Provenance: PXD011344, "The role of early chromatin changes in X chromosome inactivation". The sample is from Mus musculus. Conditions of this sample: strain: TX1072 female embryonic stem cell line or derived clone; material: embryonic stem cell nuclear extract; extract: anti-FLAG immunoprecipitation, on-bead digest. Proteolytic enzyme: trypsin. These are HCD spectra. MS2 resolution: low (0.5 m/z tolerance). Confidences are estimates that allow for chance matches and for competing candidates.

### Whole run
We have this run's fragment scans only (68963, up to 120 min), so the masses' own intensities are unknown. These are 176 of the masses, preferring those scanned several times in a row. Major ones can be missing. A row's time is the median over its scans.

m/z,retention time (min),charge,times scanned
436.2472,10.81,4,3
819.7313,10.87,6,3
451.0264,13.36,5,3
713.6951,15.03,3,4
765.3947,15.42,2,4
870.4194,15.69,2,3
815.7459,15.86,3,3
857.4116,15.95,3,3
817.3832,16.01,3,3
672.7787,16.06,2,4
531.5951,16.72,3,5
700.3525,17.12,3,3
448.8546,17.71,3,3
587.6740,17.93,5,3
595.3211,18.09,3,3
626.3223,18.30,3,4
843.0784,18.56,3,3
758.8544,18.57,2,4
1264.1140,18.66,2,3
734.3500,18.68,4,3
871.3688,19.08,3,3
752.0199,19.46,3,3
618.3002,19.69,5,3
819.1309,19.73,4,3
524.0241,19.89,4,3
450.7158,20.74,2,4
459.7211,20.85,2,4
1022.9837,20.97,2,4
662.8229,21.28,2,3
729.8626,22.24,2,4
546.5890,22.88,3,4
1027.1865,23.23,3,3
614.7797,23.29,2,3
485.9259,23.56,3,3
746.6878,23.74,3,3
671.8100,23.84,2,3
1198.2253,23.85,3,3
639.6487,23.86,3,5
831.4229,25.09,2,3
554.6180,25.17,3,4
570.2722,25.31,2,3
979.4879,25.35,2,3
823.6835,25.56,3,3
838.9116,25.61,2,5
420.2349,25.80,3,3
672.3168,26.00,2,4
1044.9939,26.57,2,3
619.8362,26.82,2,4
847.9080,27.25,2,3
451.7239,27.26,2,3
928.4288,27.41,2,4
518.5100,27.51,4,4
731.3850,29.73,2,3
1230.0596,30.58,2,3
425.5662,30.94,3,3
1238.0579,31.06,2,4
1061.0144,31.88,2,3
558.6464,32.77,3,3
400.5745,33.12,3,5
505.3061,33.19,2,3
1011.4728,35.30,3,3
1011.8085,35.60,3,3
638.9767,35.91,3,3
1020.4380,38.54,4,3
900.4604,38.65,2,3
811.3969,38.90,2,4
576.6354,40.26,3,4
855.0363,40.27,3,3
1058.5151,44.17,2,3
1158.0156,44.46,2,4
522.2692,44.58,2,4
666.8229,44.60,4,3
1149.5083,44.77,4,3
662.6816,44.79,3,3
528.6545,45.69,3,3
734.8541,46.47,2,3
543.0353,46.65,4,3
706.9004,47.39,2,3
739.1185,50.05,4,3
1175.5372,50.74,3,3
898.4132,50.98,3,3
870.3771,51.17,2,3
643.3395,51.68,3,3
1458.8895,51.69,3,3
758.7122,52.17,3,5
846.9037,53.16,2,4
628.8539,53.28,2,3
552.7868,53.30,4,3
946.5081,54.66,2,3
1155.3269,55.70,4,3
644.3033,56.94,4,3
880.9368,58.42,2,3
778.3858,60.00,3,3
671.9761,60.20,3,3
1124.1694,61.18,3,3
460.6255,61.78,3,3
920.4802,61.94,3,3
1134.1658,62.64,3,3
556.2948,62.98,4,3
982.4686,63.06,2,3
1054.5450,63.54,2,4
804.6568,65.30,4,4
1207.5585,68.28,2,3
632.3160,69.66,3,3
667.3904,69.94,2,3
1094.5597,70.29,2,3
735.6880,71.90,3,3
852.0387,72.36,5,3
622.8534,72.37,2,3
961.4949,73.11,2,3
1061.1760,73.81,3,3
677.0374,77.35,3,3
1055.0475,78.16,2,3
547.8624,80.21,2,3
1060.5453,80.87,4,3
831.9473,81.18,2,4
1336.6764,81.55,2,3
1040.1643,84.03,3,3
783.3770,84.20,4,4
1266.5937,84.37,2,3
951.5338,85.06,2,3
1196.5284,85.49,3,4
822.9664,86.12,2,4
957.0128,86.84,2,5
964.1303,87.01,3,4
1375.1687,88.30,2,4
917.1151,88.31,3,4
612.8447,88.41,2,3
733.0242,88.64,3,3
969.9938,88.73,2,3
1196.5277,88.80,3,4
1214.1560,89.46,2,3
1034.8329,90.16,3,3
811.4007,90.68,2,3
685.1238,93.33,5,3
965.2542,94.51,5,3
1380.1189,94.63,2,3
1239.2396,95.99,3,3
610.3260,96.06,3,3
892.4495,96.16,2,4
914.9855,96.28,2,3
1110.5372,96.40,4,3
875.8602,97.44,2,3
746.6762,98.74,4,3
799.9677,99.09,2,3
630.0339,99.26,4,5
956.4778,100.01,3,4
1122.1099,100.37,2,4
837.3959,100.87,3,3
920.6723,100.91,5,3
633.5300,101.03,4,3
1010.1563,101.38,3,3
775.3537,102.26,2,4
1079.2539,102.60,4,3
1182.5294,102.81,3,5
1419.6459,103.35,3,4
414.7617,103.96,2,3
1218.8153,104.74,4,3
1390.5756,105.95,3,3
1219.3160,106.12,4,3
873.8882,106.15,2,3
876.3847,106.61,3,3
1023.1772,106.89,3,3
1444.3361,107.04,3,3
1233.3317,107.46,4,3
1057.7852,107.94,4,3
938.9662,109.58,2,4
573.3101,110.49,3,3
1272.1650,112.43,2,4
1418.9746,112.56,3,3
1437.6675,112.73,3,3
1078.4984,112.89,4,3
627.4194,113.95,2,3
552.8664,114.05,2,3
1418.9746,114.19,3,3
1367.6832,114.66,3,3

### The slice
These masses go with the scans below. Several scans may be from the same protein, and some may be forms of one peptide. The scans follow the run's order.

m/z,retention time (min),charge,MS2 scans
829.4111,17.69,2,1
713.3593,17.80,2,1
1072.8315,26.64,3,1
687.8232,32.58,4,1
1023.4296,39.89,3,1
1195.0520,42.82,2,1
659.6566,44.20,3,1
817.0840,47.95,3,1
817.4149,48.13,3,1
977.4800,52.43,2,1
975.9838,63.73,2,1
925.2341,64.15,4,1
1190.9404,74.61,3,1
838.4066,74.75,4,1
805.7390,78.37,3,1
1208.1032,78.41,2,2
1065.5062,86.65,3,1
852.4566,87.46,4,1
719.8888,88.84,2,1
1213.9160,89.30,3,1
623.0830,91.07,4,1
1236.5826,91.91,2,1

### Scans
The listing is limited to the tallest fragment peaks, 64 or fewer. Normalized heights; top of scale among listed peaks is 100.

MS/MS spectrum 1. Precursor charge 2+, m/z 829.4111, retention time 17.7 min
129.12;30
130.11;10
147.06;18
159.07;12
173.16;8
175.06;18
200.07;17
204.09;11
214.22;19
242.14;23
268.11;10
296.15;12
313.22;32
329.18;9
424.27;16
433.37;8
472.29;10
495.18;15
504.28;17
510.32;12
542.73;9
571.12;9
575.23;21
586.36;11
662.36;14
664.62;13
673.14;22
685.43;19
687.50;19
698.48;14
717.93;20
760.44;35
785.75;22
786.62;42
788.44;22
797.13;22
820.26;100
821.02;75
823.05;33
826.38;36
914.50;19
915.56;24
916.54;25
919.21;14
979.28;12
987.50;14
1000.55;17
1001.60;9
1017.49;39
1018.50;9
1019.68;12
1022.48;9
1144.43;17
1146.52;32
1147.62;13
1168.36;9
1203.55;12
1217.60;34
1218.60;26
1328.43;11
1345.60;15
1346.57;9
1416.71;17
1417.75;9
Likeliest peptide: QLAQAEQEGQASLER
Posterior probability: 99%
Lower-ranked matches: none in contention
Source protein: Centrosome-associated protein CEP250 (Cep250, Q60952)
Explained peaks: y1 = 175.06, a2 = 214.22, b2 = 242.14, b3-NH3 = 296.15, b3 = 313.22, b4-NH3 = 424.27, b5-NH3 = 495.18, y4 = 504.28, y5 = 575.23, y6-H2O = 685.43, y7 = 760.44, precursor-H2O^2 = 820.26, y9 = 1017.49, y9 iso1 = 1018.50, y10 = 1146.52, y10 iso1 = 1147.62, y11 = 1217.60, y11 iso1 = 1218.60, y12 = 1345.60, y12 iso1 = 1346.57, y13 = 1416.71, y13 iso1 = 1417.75

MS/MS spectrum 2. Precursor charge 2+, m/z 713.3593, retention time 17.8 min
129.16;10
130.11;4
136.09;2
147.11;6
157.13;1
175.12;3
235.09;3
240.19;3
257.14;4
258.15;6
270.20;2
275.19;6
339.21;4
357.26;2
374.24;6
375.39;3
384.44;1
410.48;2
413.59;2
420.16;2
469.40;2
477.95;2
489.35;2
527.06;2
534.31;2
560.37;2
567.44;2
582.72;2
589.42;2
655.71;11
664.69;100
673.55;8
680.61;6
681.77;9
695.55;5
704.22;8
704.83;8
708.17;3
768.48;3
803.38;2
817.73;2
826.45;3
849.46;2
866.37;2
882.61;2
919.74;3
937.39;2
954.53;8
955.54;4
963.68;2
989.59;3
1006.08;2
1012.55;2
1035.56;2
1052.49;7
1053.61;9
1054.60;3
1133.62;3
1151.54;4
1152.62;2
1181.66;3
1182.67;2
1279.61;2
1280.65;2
Likeliest peptide: RLS[Phospho]AGTTVADVQK
Posterior probability: 85%
Lower-ranked matches: RLSAGT[Phospho]TVADVQK (5%)
Source protein: Pleckstrin homology-like domain family B member 2 (Phldb2, Q8K1N2)
Explained peaks for the leading candidate: a1 or y1-H2O = 129.16, y1 = 147.11, y2-H2O = 257.14, y2-NH3 = 258.15, b2 = 270.20, y2 = 275.19, b3-H3PO4 = 339.21, y3 = 374.24, b10-H3PO4^2 = 477.95, y4 = 489.35, y5 = 560.37, precursor-H3PO4^2 = 664.69, b8-H3PO4 = 768.48, b8 = 866.37, b9 = 937.39, b10-H3PO4 = 954.53, b10-H3PO4 iso1 = 955.54, y10 = 989.59, b10 = 1052.49, b11-H3PO4 = 1053.61, b11-H3PO4 iso1 = 1054.60, b11-H2O = 1133.62, b11 = 1151.54, b11 iso1 = 1152.62, b12-H3PO4 = 1181.66, b12-H3PO4 iso1 = 1182.67, b12 = 1279.61

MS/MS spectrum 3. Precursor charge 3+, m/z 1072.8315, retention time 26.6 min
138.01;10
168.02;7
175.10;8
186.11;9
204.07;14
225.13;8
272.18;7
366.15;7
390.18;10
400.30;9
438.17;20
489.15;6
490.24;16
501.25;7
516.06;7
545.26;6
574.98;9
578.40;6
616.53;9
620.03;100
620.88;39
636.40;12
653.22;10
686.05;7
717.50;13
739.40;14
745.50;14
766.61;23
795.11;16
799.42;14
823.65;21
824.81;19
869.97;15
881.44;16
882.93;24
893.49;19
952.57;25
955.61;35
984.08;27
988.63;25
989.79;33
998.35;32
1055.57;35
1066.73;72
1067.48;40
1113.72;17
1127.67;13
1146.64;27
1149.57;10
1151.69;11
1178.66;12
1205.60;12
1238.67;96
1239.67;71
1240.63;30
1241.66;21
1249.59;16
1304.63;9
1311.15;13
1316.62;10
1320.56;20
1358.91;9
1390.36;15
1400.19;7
Likeliest peptide: SHGRPPPQQYYNSDHMASQESLGFTPQR as its M+1 isotope
Posterior probability: 90%
Lower-ranked matches: none in contention
Source protein: H/ACA ribonucleoprotein complex non-core subunit NAF1 (Naf1, Q3UMQ8)
Explained peaks: y1 = 175.10, b2 = 225.13, y3 = 400.30, b4 = 438.17, y4 = 501.25, b10^2 = 574.98, y14^2 = 795.11, b15^2 = 882.93, b17^2 = 984.08, precursor-H2O^3 = 1066.73, y11 = 1249.59, y12 = 1320.56

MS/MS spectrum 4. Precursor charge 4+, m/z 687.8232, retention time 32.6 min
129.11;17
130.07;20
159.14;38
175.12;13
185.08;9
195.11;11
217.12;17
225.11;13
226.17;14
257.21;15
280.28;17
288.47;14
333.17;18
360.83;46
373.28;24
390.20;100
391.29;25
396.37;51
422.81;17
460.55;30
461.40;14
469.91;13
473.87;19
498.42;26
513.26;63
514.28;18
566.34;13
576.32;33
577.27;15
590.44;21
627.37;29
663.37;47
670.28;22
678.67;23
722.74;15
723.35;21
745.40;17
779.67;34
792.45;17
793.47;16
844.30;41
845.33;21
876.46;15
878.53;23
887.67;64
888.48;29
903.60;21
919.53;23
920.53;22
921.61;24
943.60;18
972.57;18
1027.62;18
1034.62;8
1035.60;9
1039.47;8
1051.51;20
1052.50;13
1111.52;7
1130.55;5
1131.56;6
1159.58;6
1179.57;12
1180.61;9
Likeliest peptide: no confident match

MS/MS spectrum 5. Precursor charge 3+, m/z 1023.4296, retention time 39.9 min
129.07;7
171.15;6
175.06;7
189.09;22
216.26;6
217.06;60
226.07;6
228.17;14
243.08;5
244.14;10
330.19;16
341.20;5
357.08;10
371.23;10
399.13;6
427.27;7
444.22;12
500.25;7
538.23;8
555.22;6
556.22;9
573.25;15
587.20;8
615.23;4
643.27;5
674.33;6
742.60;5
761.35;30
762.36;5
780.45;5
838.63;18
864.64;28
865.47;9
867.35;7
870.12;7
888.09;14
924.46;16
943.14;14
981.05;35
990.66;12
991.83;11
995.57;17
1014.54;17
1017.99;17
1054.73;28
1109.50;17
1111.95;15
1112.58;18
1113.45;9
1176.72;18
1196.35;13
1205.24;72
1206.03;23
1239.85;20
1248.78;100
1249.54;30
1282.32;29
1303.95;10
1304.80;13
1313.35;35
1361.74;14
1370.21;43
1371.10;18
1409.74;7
Likeliest peptide: SELNESGEDFGEVHENWNAYSSSEHSK
Posterior probability: 99%
Lower-ranked matches: none in contention
Source protein: H/ACA ribonucleoprotein complex non-core subunit NAF1 (Naf1, Q3UMQ8)
Explained peaks: y1-H2O = 129.07, a2 = 189.09, y2-H2O = 216.26, b2 = 217.06, b3 = 330.19, y3 = 371.23, b4-NH3 = 427.27, b4 = 444.22, y4 = 500.25, b5-NH3 = 556.22, b5 = 573.25, y5 = 587.20, b6-NH3 = 643.27, y6 = 674.33, y7 = 761.35, y7 iso1 = 762.36, y14^2 = 838.63, y15^2 = 888.09, y8 = 924.46, y17^2 = 981.05, y9 = 995.57, y18^2 = 1054.73, y10 = 1109.50, y19^2 = 1111.95, y20^2 = 1176.72, y21^2 = 1205.24, y22^2 = 1248.78, y23^2 = 1313.35, y24^2 = 1370.21

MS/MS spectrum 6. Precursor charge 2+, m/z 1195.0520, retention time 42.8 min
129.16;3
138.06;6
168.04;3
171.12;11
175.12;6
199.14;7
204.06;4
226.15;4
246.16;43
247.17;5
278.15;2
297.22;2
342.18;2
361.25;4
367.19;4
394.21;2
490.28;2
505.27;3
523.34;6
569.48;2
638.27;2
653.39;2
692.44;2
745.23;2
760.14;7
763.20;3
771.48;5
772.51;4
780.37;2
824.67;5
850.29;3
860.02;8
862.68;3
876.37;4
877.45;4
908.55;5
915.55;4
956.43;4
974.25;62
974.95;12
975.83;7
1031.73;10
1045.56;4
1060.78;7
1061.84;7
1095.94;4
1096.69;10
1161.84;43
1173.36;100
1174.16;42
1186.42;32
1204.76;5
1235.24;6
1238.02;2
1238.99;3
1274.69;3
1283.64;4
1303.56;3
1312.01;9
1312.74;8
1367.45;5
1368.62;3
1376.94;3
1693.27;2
Likeliest peptide: TPEDIGEEQRTQELAAMEDAR
Posterior probability: 99%
Lower-ranked matches: none in contention
Source protein: Pleckstrin homology-like domain family B member 2 (Phldb2, Q8K1N2)
Explained peaks: a2 = 171.12, y1 = 175.12, b2 = 199.14, y2 = 246.16, y3 = 361.25, y4 = 490.28, y6 = 692.44, y7-H2O = 745.23, y13^2 = 760.14, y7 = 763.20, y14^2 = 824.67, y8 = 876.37, y17^2 = 974.25, y18^2 = 1031.73, y19^2 = 1095.94, precursor-H2O^2 = 1186.42

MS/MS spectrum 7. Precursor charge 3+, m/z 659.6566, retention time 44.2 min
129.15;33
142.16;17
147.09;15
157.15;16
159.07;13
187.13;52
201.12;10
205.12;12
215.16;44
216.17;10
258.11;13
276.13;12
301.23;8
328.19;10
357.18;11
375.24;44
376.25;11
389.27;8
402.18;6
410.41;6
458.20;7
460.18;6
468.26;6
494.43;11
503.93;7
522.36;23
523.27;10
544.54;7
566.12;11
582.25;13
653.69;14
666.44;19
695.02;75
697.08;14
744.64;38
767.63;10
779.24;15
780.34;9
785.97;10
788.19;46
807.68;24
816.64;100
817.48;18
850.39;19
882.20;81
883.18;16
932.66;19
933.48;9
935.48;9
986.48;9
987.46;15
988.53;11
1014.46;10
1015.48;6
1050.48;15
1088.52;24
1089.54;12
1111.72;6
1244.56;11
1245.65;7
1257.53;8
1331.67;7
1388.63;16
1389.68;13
Likeliest peptide: LTMGSVGSGVTHAQEFPMK
Posterior probability: 99%
Lower-ranked matches: none in contention
Source protein: Leucine zipper putative tumor suppressor 3 (Lzts3, A2AHG0)
Explained peaks: y1-H2O = 129.15, y1 = 147.09, a2 = 187.13, b2 = 215.16, b3-H2O = 328.19, y3-H2O = 357.18, y3 = 375.24, y3 iso1 = 376.25, y8^2 = 494.43, y4 = 522.36, y4 iso1 = 523.27, precursor-H2O^3 = 653.69, y12^2 = 666.44, y13^2 = 695.02, y14^2 = 744.64, y15^2 = 788.19, y16^2 = 816.64, y7 = 850.39, y17^2 = 882.20, y18^2 = 932.66, y8 = 987.46, y8 iso1 = 988.53, y9 = 1088.52, y9 iso1 = 1089.54, y11 = 1244.56, y11 iso1 = 1245.65, y12 = 1331.67, y13 = 1388.63, y13 iso1 = 1389.68

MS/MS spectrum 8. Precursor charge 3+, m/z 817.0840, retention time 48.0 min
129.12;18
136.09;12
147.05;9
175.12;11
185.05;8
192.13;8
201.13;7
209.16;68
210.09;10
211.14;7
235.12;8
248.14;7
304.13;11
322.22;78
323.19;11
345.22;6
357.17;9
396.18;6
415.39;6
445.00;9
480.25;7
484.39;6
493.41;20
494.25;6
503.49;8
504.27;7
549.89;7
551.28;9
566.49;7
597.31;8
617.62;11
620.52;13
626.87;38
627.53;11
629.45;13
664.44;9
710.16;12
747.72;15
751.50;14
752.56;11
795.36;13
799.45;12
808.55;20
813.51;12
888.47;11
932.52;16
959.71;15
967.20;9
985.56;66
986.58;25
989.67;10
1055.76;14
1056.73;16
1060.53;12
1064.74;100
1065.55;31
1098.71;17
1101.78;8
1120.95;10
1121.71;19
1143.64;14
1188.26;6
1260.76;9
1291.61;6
Likeliest peptide: AHLPLGQSNSCGSVLPHSLATMTK
Posterior probability: 99%
Lower-ranked matches: none in contention
Source protein: Pleckstrin homology-like domain family B member 2 (Phldb2, Q8K1N2)
Explained peaks: y1-H2O = 129.12, y1 = 147.05, b2 = 209.16, y2 = 248.14, b3-H2O = 304.13, b3 = 322.22, y8^2 = 445.00, y4 = 480.25, y9^2 = 493.41, b10^2 = 503.49, y10^2 = 549.89, y5 = 551.28, b13^2 = 626.87, y6 = 664.44, y21^3 = 710.16, y7 = 751.50, y8 = 888.47, y19^2 = 959.71, y9 = 985.56, y9 iso1 = 986.58, y21-H2O^2 = 1055.76, y21^2 = 1064.74, y10 = 1098.71, b22^2 = 1101.78

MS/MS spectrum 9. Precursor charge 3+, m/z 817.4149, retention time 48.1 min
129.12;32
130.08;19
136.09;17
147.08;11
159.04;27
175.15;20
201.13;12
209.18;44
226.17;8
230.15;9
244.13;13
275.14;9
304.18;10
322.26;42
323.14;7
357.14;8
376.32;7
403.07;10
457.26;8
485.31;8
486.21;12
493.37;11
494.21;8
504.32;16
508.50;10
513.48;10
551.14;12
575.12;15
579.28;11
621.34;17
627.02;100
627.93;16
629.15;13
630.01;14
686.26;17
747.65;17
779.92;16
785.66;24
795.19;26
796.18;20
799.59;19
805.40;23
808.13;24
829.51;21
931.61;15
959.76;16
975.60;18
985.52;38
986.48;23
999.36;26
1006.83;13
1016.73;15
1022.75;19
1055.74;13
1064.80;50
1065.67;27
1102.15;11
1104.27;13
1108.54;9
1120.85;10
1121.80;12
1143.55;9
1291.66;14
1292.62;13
Likeliest peptide: AHLPLGQ[Deamidated]SNSCGSVLPHSLATMTK
Posterior probability: 40%
Lower-ranked matches: AHLPLGQSNSCGSVLPHSLATMTK as its M+1 isotope (35%); AHLPLGQSN[Deamidated]SCGSVLPHSLATMTK (5%)
Source protein: Pleckstrin homology-like domain family B member 2 (Phldb2, Q8K1N2)
Explained peaks for the leading candidate: y1-H2O = 129.12, y1 = 147.08, b2 = 209.18, y2-H2O = 230.15, b3-H2O = 304.18, b3 = 322.26, y7^2 = 376.32, y9^2 = 493.37, y5 = 551.14, b13^2 = 627.02, b8 = 805.40, y18^2 = 931.61, y9 = 985.52, y9 iso1 = 986.48, y20^2 = 1016.73, y21^2 = 1064.80, b22^2 = 1102.15, y22^2 = 1121.80, b23-H2O^2 = 1143.55

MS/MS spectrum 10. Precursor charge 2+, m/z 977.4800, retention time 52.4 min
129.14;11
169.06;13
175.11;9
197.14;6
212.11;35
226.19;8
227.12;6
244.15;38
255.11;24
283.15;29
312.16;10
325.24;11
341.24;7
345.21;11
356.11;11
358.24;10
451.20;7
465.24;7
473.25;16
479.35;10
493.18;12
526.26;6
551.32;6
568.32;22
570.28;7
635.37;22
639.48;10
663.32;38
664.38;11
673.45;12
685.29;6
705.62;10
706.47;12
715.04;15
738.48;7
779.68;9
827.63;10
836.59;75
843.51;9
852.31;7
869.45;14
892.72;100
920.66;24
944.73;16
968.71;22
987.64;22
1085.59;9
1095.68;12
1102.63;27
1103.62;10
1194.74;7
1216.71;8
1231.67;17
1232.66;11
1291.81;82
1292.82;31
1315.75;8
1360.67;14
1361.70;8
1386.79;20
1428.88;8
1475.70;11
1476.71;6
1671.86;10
Likeliest peptide: GGPAPVDEEDSGGLTVQGLR
Posterior probability: 99%
Lower-ranked matches: none in contention
Source protein: E3 ubiquitin-protein ligase ZNF598 (Znf598, Q80YR4)
Explained peaks: y1 = 175.11, b3 = 212.11, a4 = 255.11, b4 = 283.15, y3 = 345.21, a6 = 451.20, y4 = 473.25, b6 = 479.35, y6 = 673.45, y14^2 = 738.48, y16-H2O^2 = 827.63, y16^2 = 836.59, y8 = 843.51, b9 = 852.31, y18^2 = 920.66, precursor-H2O^2 = 968.71, y10 = 987.64, y11-NH3 = 1085.59, y11 = 1102.63, y11 iso1 = 1103.62, y12 = 1231.67, y12 iso1 = 1232.66, y13 = 1360.67, y13 iso1 = 1361.70, y14 = 1475.70, y14 iso1 = 1476.71, y16 = 1671.86

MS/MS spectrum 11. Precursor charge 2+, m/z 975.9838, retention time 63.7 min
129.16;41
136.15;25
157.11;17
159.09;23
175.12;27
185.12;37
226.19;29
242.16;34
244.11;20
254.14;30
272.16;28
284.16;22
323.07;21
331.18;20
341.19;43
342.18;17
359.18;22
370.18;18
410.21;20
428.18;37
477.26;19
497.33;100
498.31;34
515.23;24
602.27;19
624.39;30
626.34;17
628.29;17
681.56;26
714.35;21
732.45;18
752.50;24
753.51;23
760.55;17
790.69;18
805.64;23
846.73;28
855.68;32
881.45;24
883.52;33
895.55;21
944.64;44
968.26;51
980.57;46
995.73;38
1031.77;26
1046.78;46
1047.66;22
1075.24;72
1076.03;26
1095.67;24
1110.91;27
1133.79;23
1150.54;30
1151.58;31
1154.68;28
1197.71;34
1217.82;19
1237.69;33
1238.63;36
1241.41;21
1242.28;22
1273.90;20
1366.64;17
Likeliest peptide: IQQSQESGIVEGAFSGWK
Posterior probability: 99%
Lower-ranked matches: none in contention
Source protein: DNA topoisomerase 2-binding protein 1 (Topbp1, Q6ZQF0)
Explained peaks: y1-H2O = 129.16, imm. W = 159.09, b2 = 242.16, b3 = 370.18, y4 = 477.26, y5 = 624.39, b6 = 714.35, y7 = 752.50, y16^2 = 855.68, y8 = 881.45, y9 = 980.57, y11 = 1150.54, y12 = 1237.69, b12-H2O = 1238.63, y13 = 1366.64

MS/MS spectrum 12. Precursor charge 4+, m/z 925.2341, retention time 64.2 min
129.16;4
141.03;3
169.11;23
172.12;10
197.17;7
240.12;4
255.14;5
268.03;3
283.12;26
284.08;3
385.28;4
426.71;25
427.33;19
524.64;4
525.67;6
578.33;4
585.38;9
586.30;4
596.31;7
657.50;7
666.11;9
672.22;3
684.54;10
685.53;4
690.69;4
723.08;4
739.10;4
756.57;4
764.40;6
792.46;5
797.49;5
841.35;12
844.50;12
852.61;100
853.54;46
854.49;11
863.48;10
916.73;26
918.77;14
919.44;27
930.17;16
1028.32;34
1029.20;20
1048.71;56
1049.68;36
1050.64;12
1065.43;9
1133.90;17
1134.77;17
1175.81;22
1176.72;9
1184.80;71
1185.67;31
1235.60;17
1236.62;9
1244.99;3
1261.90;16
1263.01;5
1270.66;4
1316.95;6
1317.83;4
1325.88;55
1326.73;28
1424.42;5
Likeliest peptide: KSSTSSGEVQEDPQELRPVPDTPGQPVPAVSLLPR
Posterior probability: 90%
Lower-ranked matches: none in contention
Source protein: NUAK family SNF1-like kinase 2 (Nuak2, Q8BZN4)
Explained peaks: y2-NH3 = 255.14, y3 = 385.28, y8^2 = 426.71, b6 = 578.33, y5 = 585.38, y5 iso1 = 586.30, y13^2 or y19^3 = 666.11, y6 = 684.54, y6 iso1 = 685.53, b21^3 = 756.57, b8 = 764.40, y8 = 852.61, y8 iso1 = 853.54, b9 = 863.48, b26^3 = 916.73, b17^2 = 930.17, b19^2 = 1028.32, y10 = 1048.71, y10 iso1 = 1049.68, b21^2 = 1133.90, b22^2 = 1184.80, b12 = 1235.60, b12 iso1 = 1236.62, b24^2 = 1261.90, b25^2 = 1325.88

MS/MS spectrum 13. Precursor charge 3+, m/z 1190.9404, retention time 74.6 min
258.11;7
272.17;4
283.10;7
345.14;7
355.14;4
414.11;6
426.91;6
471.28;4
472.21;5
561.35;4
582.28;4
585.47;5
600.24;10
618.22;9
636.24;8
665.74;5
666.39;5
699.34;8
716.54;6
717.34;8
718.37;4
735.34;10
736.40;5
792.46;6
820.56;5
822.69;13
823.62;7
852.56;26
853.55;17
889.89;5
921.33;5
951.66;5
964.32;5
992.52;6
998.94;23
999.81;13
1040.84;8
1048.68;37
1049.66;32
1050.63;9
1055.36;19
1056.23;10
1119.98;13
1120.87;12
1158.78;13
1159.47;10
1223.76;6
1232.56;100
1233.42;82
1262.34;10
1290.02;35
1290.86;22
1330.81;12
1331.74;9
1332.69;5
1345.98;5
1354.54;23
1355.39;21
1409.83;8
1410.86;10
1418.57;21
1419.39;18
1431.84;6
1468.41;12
Against scan 12, the neutral mass is about 127.11 Da lighter. The peaks in common include scan 12's y5, y8, y8^2 and y10. Moved by the same mass, divided by the ion's charge: that scan's b25^2 to 1262.34 (b24^2 here).
Likeliest peptide: SSTSSGEVQEDPQ[Deamidated]ELRPVPDTPGQPVPAVSLLPR
Posterior probability: 65%
Lower-ranked matches: SSTSSGEVQEDPQELRPVPDTPGQPVPAVSLLPR as its M+1 isotope (5%)
Source protein: NUAK family SNF1-like kinase 2 (Nuak2, Q8BZN4), if the peptide is right
Explained peaks for the leading candidate: b3-H2O = 258.11, y2 = 272.17, b4-H2O = 345.14, y8^2 = 426.91, y5 = 585.47, b7-H2O = 618.22, b7 = 636.24, y14^2 = 716.54, b8-H2O = 717.34, b8-H2O iso1 = 718.37, b8 = 735.34, b8 iso1 = 736.40, y16^2 = 822.69, y8 = 852.56, y8 iso1 = 853.55, y9 = 951.66, b10 = 992.52, y19^2 = 998.94, y10 = 1048.68, y20^2 = 1055.36, y21^2 = 1119.98, y11-H2O = 1158.78, y23-H2O^2 = 1223.76, y23^2 = 1232.56, b24^2 = 1262.34, y24^2 = 1290.02, y13 = 1330.81, y13 iso1 = 1331.74, y25^2 = 1354.54, y26-H2O^2 = 1409.83, y26^2 = 1418.57, y14 = 1431.84, y27^2 = 1468.41

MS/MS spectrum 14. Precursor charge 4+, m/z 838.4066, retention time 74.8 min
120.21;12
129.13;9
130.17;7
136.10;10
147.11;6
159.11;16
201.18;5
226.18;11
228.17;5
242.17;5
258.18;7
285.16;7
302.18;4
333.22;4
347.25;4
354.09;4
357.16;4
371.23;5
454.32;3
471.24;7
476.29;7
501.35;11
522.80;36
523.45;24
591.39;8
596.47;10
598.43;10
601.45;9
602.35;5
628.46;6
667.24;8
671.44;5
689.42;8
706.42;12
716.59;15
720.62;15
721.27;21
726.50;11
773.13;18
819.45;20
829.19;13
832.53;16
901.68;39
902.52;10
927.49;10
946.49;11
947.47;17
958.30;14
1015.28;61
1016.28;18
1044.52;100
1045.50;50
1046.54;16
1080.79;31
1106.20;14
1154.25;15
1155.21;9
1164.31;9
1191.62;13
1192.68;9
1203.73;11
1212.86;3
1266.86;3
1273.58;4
Likeliest peptide: RQQEFEQKEEVLQELNMFPQLDDEATR
Posterior probability: 99%
Lower-ranked matches: none in contention
Source protein: Guanine nucleotide-binding protein-like 3-like protein (Gnl3l, Q6PGG6)
Explained peaks: imm. F = 120.21, a1 = 129.13, y2-H2O = 258.18, b2 = 285.16, y3 = 347.25, y4 = 476.29, y9^2 = 522.80, y5 = 591.39, y10^2 = 596.47, b14^3 = 601.45, b5-H2O = 671.44, b5 = 689.42, y6 = 706.42, b11^2 = 716.59, b12^2 = 773.13, y7 = 819.45, b14^2 = 901.68, b7 = 946.49, y8 = 947.47, b15^2 = 958.30, b16^2 = 1015.28, y9 = 1044.52, y9 iso1 = 1045.50, b17^2 = 1080.79, b18^2 = 1154.25, y10 = 1191.62, y10 iso1 = 1192.68, b20^2 = 1266.86

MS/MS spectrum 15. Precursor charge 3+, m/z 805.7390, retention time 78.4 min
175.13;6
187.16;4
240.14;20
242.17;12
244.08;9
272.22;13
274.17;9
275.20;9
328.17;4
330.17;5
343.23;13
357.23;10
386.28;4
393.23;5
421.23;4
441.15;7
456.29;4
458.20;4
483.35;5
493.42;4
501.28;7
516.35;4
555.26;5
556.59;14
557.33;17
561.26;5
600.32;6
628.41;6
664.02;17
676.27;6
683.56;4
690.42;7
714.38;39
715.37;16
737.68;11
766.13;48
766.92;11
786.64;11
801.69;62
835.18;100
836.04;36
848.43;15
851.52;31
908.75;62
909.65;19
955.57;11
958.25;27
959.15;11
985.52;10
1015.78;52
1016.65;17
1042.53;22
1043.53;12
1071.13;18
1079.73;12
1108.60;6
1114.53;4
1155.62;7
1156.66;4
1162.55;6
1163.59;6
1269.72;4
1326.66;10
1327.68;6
Likeliest peptide: GSLQDVDVAGFGNLGHSASFLAPR
Posterior probability: 99%
Lower-ranked matches: none in contention
Source protein: Pleckstrin homology-like domain family B member 2 (Phldb2, Q8K1N2)
Explained peaks: y1 = 175.13, b3-H2O = 240.14, y2 = 272.22, y3 = 343.23, b4 = 386.28, y4 = 456.29, y9^2 = 493.42, b5 = 501.28, b6 = 600.32, y13^2 = 664.02, y6 = 690.42, y14^2 = 737.68, y15^2 = 766.13, y16^2 = 801.69, y8 = 848.43, y18^2 = 908.75, y19^2 = 958.25, y9 = 985.52, y20^2 = 1015.78, y10 = 1042.53, y10 iso1 = 1043.53, y21^2 = 1079.73, y11 = 1155.62, y11 iso1 = 1156.66, y12 = 1269.72, y13 = 1326.66, y13 iso1 = 1327.68

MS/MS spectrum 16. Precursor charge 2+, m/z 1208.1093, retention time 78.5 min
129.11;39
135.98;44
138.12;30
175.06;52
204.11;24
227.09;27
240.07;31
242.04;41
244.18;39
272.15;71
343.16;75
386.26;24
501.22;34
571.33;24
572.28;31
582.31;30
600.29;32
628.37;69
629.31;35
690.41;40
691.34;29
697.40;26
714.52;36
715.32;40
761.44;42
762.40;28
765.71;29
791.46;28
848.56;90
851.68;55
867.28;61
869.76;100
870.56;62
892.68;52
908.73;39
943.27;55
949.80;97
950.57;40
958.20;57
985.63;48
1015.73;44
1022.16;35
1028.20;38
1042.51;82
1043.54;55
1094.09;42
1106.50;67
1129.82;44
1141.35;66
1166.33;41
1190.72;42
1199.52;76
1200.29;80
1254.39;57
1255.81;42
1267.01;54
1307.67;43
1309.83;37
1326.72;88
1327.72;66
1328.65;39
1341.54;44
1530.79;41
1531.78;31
Same neutral mass as scan 15, at another charge and at about the same time. The peaks in common include scan 15's y8, y9, y10, y13, y15^2, y18^2, y19^2 and y20^2.
Likeliest peptide: GSLQDVDVAGFGNLGHSASFLAPR
Posterior probability: 99%
Lower-ranked matches: none in contention
Source protein: Pleckstrin homology-like domain family B member 2 (Phldb2, Q8K1N2)
Explained peaks: y1 = 175.06, b3-H2O = 240.07, y2 = 272.15, y3 = 343.16, b4 = 386.26, b5 = 501.22, b6-H2O = 582.31, b6 = 600.29, y6 = 690.41, b7-H2O = 697.40, b7 = 715.32, y7 = 761.44, y15^2 = 765.71, y8 = 848.56, y18^2 = 908.73, y19^2 = 958.20, y9 = 985.63, y20^2 = 1015.73, y10 = 1042.51, y10 iso1 = 1043.54, y13 = 1326.72, y13 iso1 = 1327.72, y15 = 1530.79, y15 iso1 = 1531.78

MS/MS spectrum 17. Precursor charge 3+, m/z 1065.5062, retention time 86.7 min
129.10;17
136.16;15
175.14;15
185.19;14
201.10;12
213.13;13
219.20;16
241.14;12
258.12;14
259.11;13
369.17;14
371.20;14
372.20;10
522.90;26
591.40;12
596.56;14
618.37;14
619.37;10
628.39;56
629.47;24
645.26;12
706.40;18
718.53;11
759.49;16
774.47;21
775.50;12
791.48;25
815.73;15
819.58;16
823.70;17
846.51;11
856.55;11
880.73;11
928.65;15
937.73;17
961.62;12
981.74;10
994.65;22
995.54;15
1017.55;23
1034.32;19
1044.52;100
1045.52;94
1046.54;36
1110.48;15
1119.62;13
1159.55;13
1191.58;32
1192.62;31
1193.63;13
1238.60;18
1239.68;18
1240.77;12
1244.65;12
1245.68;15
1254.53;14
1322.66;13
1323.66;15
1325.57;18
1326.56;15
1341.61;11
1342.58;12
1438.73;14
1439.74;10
Against scan 14, the neutral mass is about 156.10 Da lighter. Recurring here: that scan's y5, y6, y9, y9^2, y10 and y10^2. Shifted by that mass, divided by the ion's charge: scan 14's b14^2 to 823.70 (b13^2 here).
Likeliest peptide: QQEFEQKEEVLQELNMFPQLDDEATR
Posterior probability: 90%
Lower-ranked matches: none in contention
Source protein: Guanine nucleotide-binding protein-like 3-like protein (Gnl3l, Q6PGG6)
Explained peaks: y1 = 175.14, b3-NH3 = 369.17, y9^2 = 522.90, y5 = 591.40, y10^2 = 596.56, b5-NH3 = 645.26, y6 = 706.40, b13^2 = 823.70, y9 = 1044.52, b9-NH3 = 1159.55, y10 = 1191.58, y11 = 1322.66

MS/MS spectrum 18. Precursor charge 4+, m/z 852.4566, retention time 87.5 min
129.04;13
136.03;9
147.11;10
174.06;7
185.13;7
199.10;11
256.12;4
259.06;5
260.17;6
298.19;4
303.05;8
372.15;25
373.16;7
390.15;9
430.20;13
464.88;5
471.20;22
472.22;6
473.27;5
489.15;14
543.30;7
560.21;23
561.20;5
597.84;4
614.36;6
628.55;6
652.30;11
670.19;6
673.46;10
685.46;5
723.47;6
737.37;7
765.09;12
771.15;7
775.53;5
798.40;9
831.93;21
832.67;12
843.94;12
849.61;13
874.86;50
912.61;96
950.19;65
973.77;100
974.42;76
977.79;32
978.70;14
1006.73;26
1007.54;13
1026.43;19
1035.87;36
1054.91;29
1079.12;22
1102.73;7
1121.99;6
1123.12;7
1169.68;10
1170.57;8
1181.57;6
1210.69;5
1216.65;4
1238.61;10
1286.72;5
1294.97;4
Likeliest peptide: [Acetyl]-MESVALLQRPSQAPSASALASESARPLADGLIK
Posterior probability: 99%
Lower-ranked matches: none in contention
Source protein: NUAK family SNF1-like kinase 2 (Nuak2, Q8BZN4)
Explained peaks: y1-H2O = 129.04, y1 = 147.11, b1 = 174.06, y2 = 260.17, b2 = 303.05, b3-H2O = 372.15, b3 = 390.15, y4 = 430.20, b4-H2O = 471.20, b4-H2O iso1 = 472.22, b4 = 489.15, b5 = 560.21, b5 iso1 = 561.20, y20^3 = 652.30, b6 = 673.46, y15^2 = 771.15, y25^3 = 831.93, y26^3 = 874.86, y27^3 = 912.61, y28^3 = 950.19, y29^3 = 973.77, y20^2 = 977.79, b20^2 = 1026.43, y31^3 = 1035.87, y25-NH3^2 or y25-H2O^2 = 1238.61

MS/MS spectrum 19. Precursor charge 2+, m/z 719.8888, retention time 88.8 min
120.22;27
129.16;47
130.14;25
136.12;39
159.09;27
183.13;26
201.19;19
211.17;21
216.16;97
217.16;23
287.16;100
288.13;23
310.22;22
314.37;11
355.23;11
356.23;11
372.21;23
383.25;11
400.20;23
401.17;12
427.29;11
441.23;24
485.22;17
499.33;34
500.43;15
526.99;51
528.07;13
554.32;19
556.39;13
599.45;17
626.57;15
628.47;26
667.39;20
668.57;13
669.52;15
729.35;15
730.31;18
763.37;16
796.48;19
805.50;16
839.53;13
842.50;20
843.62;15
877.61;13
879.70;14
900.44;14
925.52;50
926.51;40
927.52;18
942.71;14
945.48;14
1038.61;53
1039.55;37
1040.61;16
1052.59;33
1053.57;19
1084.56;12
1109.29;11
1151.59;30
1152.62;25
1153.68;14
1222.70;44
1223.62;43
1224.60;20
Likeliest peptide: not identified

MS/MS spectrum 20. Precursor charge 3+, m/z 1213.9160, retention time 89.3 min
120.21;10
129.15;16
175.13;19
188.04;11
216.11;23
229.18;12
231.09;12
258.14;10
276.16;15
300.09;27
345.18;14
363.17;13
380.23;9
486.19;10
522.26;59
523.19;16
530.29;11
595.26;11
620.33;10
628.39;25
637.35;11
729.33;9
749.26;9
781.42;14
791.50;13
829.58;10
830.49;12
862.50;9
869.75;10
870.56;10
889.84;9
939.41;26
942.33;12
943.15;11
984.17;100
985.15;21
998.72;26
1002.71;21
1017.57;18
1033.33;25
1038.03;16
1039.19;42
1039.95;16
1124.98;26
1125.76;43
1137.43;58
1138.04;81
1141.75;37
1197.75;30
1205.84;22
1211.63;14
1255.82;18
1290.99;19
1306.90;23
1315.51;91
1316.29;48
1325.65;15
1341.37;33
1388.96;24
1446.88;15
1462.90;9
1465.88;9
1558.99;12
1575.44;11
Likeliest peptide: NTFQEEDFPALVSSAPKPSSAPSSLISAWNSGCSK
Posterior probability: 90%
Lower-ranked matches: none in contention
Source protein: E3 ubiquitin-protein ligase ZNF598 (Znf598, Q80YR4)
Explained peaks: imm. F = 120.21, y1-H2O = 129.15, a2 = 188.04, b2 = 216.11, b3-H2O = 345.18, b3 = 363.17, y6 = 595.26, b5 = 620.33, b6 = 749.26, y7 = 781.42, y18^2 = 889.84, y9 = 939.41, y20^2 = 1002.71, y21^2 = 1038.03, y23^2 = 1124.98, y27^2 = 1315.51, y28^2 = 1388.96, y31^2 = 1575.44

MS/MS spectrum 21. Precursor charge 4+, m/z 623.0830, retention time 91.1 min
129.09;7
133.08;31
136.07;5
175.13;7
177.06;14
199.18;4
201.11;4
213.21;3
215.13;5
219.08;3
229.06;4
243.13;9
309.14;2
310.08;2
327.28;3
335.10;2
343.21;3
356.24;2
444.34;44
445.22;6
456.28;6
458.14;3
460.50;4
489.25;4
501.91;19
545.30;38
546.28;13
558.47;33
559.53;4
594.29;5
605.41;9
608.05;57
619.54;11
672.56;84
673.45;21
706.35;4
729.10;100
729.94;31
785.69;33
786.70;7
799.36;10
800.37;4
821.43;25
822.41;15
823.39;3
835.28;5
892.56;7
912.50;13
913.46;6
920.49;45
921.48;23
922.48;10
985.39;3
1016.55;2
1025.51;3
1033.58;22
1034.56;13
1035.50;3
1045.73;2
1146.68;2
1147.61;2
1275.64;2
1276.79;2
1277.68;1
Likeliest peptide: KVVEYSDVILEVLDARDPLGCR
Posterior probability: 99%
Lower-ranked matches: none in contention
Source protein: Guanine nucleotide-binding protein-like 3-like protein (Gnl3l, Q6PGG6)
Explained peaks: imm. Y = 136.07, y1 = 175.13, b3 = 327.28, y3 = 335.10, y8^2 = 444.34, b4 = 456.28, y9^2 = 501.91, y5 = 545.30, y5 iso1 = 546.28, y10^2 = 558.47, y11^2 = 608.05, y12^2 = 672.56, b6 = 706.35, y13^2 = 729.10, y14^2 = 785.69, y7-NH3 = 799.36, y7-NH3 iso1 = 800.37, b7 = 821.43, b7 iso1 = 822.41, b8 = 920.49, b8 iso1 = 921.48, y9-NH3 = 985.39, b9 = 1033.58, b9 iso1 = 1034.56, b10 = 1146.68, b11 = 1275.64

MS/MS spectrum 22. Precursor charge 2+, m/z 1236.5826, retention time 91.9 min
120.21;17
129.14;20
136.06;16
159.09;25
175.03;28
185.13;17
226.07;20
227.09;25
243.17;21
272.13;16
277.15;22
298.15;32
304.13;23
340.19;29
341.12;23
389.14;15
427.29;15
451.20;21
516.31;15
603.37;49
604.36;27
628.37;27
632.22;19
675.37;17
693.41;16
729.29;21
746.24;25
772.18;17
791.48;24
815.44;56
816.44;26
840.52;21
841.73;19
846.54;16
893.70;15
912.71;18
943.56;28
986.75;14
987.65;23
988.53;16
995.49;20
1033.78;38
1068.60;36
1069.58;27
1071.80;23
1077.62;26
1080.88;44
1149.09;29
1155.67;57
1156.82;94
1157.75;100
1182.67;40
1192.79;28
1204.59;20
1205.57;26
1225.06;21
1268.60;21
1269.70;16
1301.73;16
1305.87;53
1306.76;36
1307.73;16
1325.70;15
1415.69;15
Likeliest peptide: TCDSPQNPVDFISGPVPDSPFPR
Posterior probability: 99%
Lower-ranked matches: none in contention
Source protein: Ubiquitin carboxyl-terminal hydrolase 10 (Usp10, P52479)
Explained peaks: imm. F = 120.21, y1 = 175.03, y2 = 272.13, b4-H2O = 389.14, y4 = 516.31, y5 = 603.37, b6 = 632.22, b7-NH3 = 729.29, b7 = 746.24, y7 = 815.44, y7 iso1 = 816.44, y19^2 = 1033.78, y10 = 1068.60, y10 iso1 = 1069.58, y11 = 1155.67, b11 = 1204.59, y12 = 1268.60, y12 iso1 = 1269.70, y13 = 1415.69

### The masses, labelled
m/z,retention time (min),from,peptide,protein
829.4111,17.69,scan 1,QLAQAEQEGQASLER,Cep250
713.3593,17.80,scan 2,RLS[Phospho]AGTTVADVQK (site uncertain),Phldb2
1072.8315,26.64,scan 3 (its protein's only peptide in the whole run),SHGRPPPQQYYNSDHMASQESLGFTPQR as its M+1 isotope,Naf1 (rests on one peptide)
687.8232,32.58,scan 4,unknown,-
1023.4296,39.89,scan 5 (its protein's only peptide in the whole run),SELNESGEDFGEVHENWNAYSSSEHSK,Naf1 (rests on one peptide)
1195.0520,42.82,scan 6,TPEDIGEEQRTQELAAMEDAR,Phldb2
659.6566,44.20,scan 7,LTMGSVGSGVTHAQEFPMK,Lzts3
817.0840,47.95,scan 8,AHLPLGQSNSCGSVLPHSLATMTK,Phldb2
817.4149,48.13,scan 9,AHLPLGQ[Deamidated]SNSCGSVLPHSLATMTK (modification uncertain),Phldb2
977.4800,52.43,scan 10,GGPAPVDEEDSGGLTVQGLR,Znf598
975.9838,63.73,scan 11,IQQSQESGIVEGAFSGWK,Topbp1
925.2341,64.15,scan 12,KSSTSSGEVQEDPQELRPVPDTPGQPVPAVSLLPR,Nuak2
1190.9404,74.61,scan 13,SSTSSGEVQEDPQ[Deamidated]ELRPVPDTPGQPVPAVSLLPR (uncertain),"Nuak2, if the peptide is right"
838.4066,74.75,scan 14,RQQEFEQKEEVLQELNMFPQLDDEATR,Gnl3l
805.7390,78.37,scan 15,GSLQDVDVAGFGNLGHSASFLAPR,Phldb2
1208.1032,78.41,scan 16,GSLQDVDVAGFGNLGHSASFLAPR,Phldb2
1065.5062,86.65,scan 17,QQEFEQKEEVLQELNMFPQLDDEATR,Gnl3l
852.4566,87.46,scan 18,[Acetyl]-MESVALLQRPSQAPSASALASESARPLADGLIK,Nuak2
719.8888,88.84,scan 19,unknown,-
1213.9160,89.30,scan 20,NTFQEEDFPALVSSAPKPSSAPSSLISAWNSGCSK,Znf598
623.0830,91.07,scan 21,KVVEYSDVILEVLDARDPLGCR,Gnl3l
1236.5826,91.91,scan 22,TCDSPQNPVDFISGPVPDSPFPR,Usp10

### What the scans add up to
- Scans 2, 6, 8, 9, 15 and 16: 4 peptides of Pleckstrin homology-like domain family B member 2 (Phldb2, Q8K1N2). These scans cover residues 463-475, 509-532, 570-590 and 921-944 of its 1249 residues.
- Scans 3 and 5: 2 peptides of H/ACA ribonucleoprotein complex non-core subunit NAF1 (Naf1, Q3UMQ8). These scans cover residues 332-358 and 378-405 of its 489 residues.
- Scans 10 and 20: 2 peptides of E3 ubiquitin-protein ligase ZNF598 (Znf598, Q80YR4). These scans cover residues 474-508 and 540-559 of its 908 residues.
- Scans 12 and 18: 2 peptides of NUAK family SNF1-like kinase 2 (Nuak2, Q8BZN4). These scans cover residues 1-33 and 426-460 of its 639 residues. Scan 13 may belong here too.
- Scans 14, 17 and 21: 3 peptides of Guanine nucleotide-binding protein-like 3-like protein (Gnl3l, Q6PGG6). These scans cover residues 88-114 and 123-144 of its 577 residues.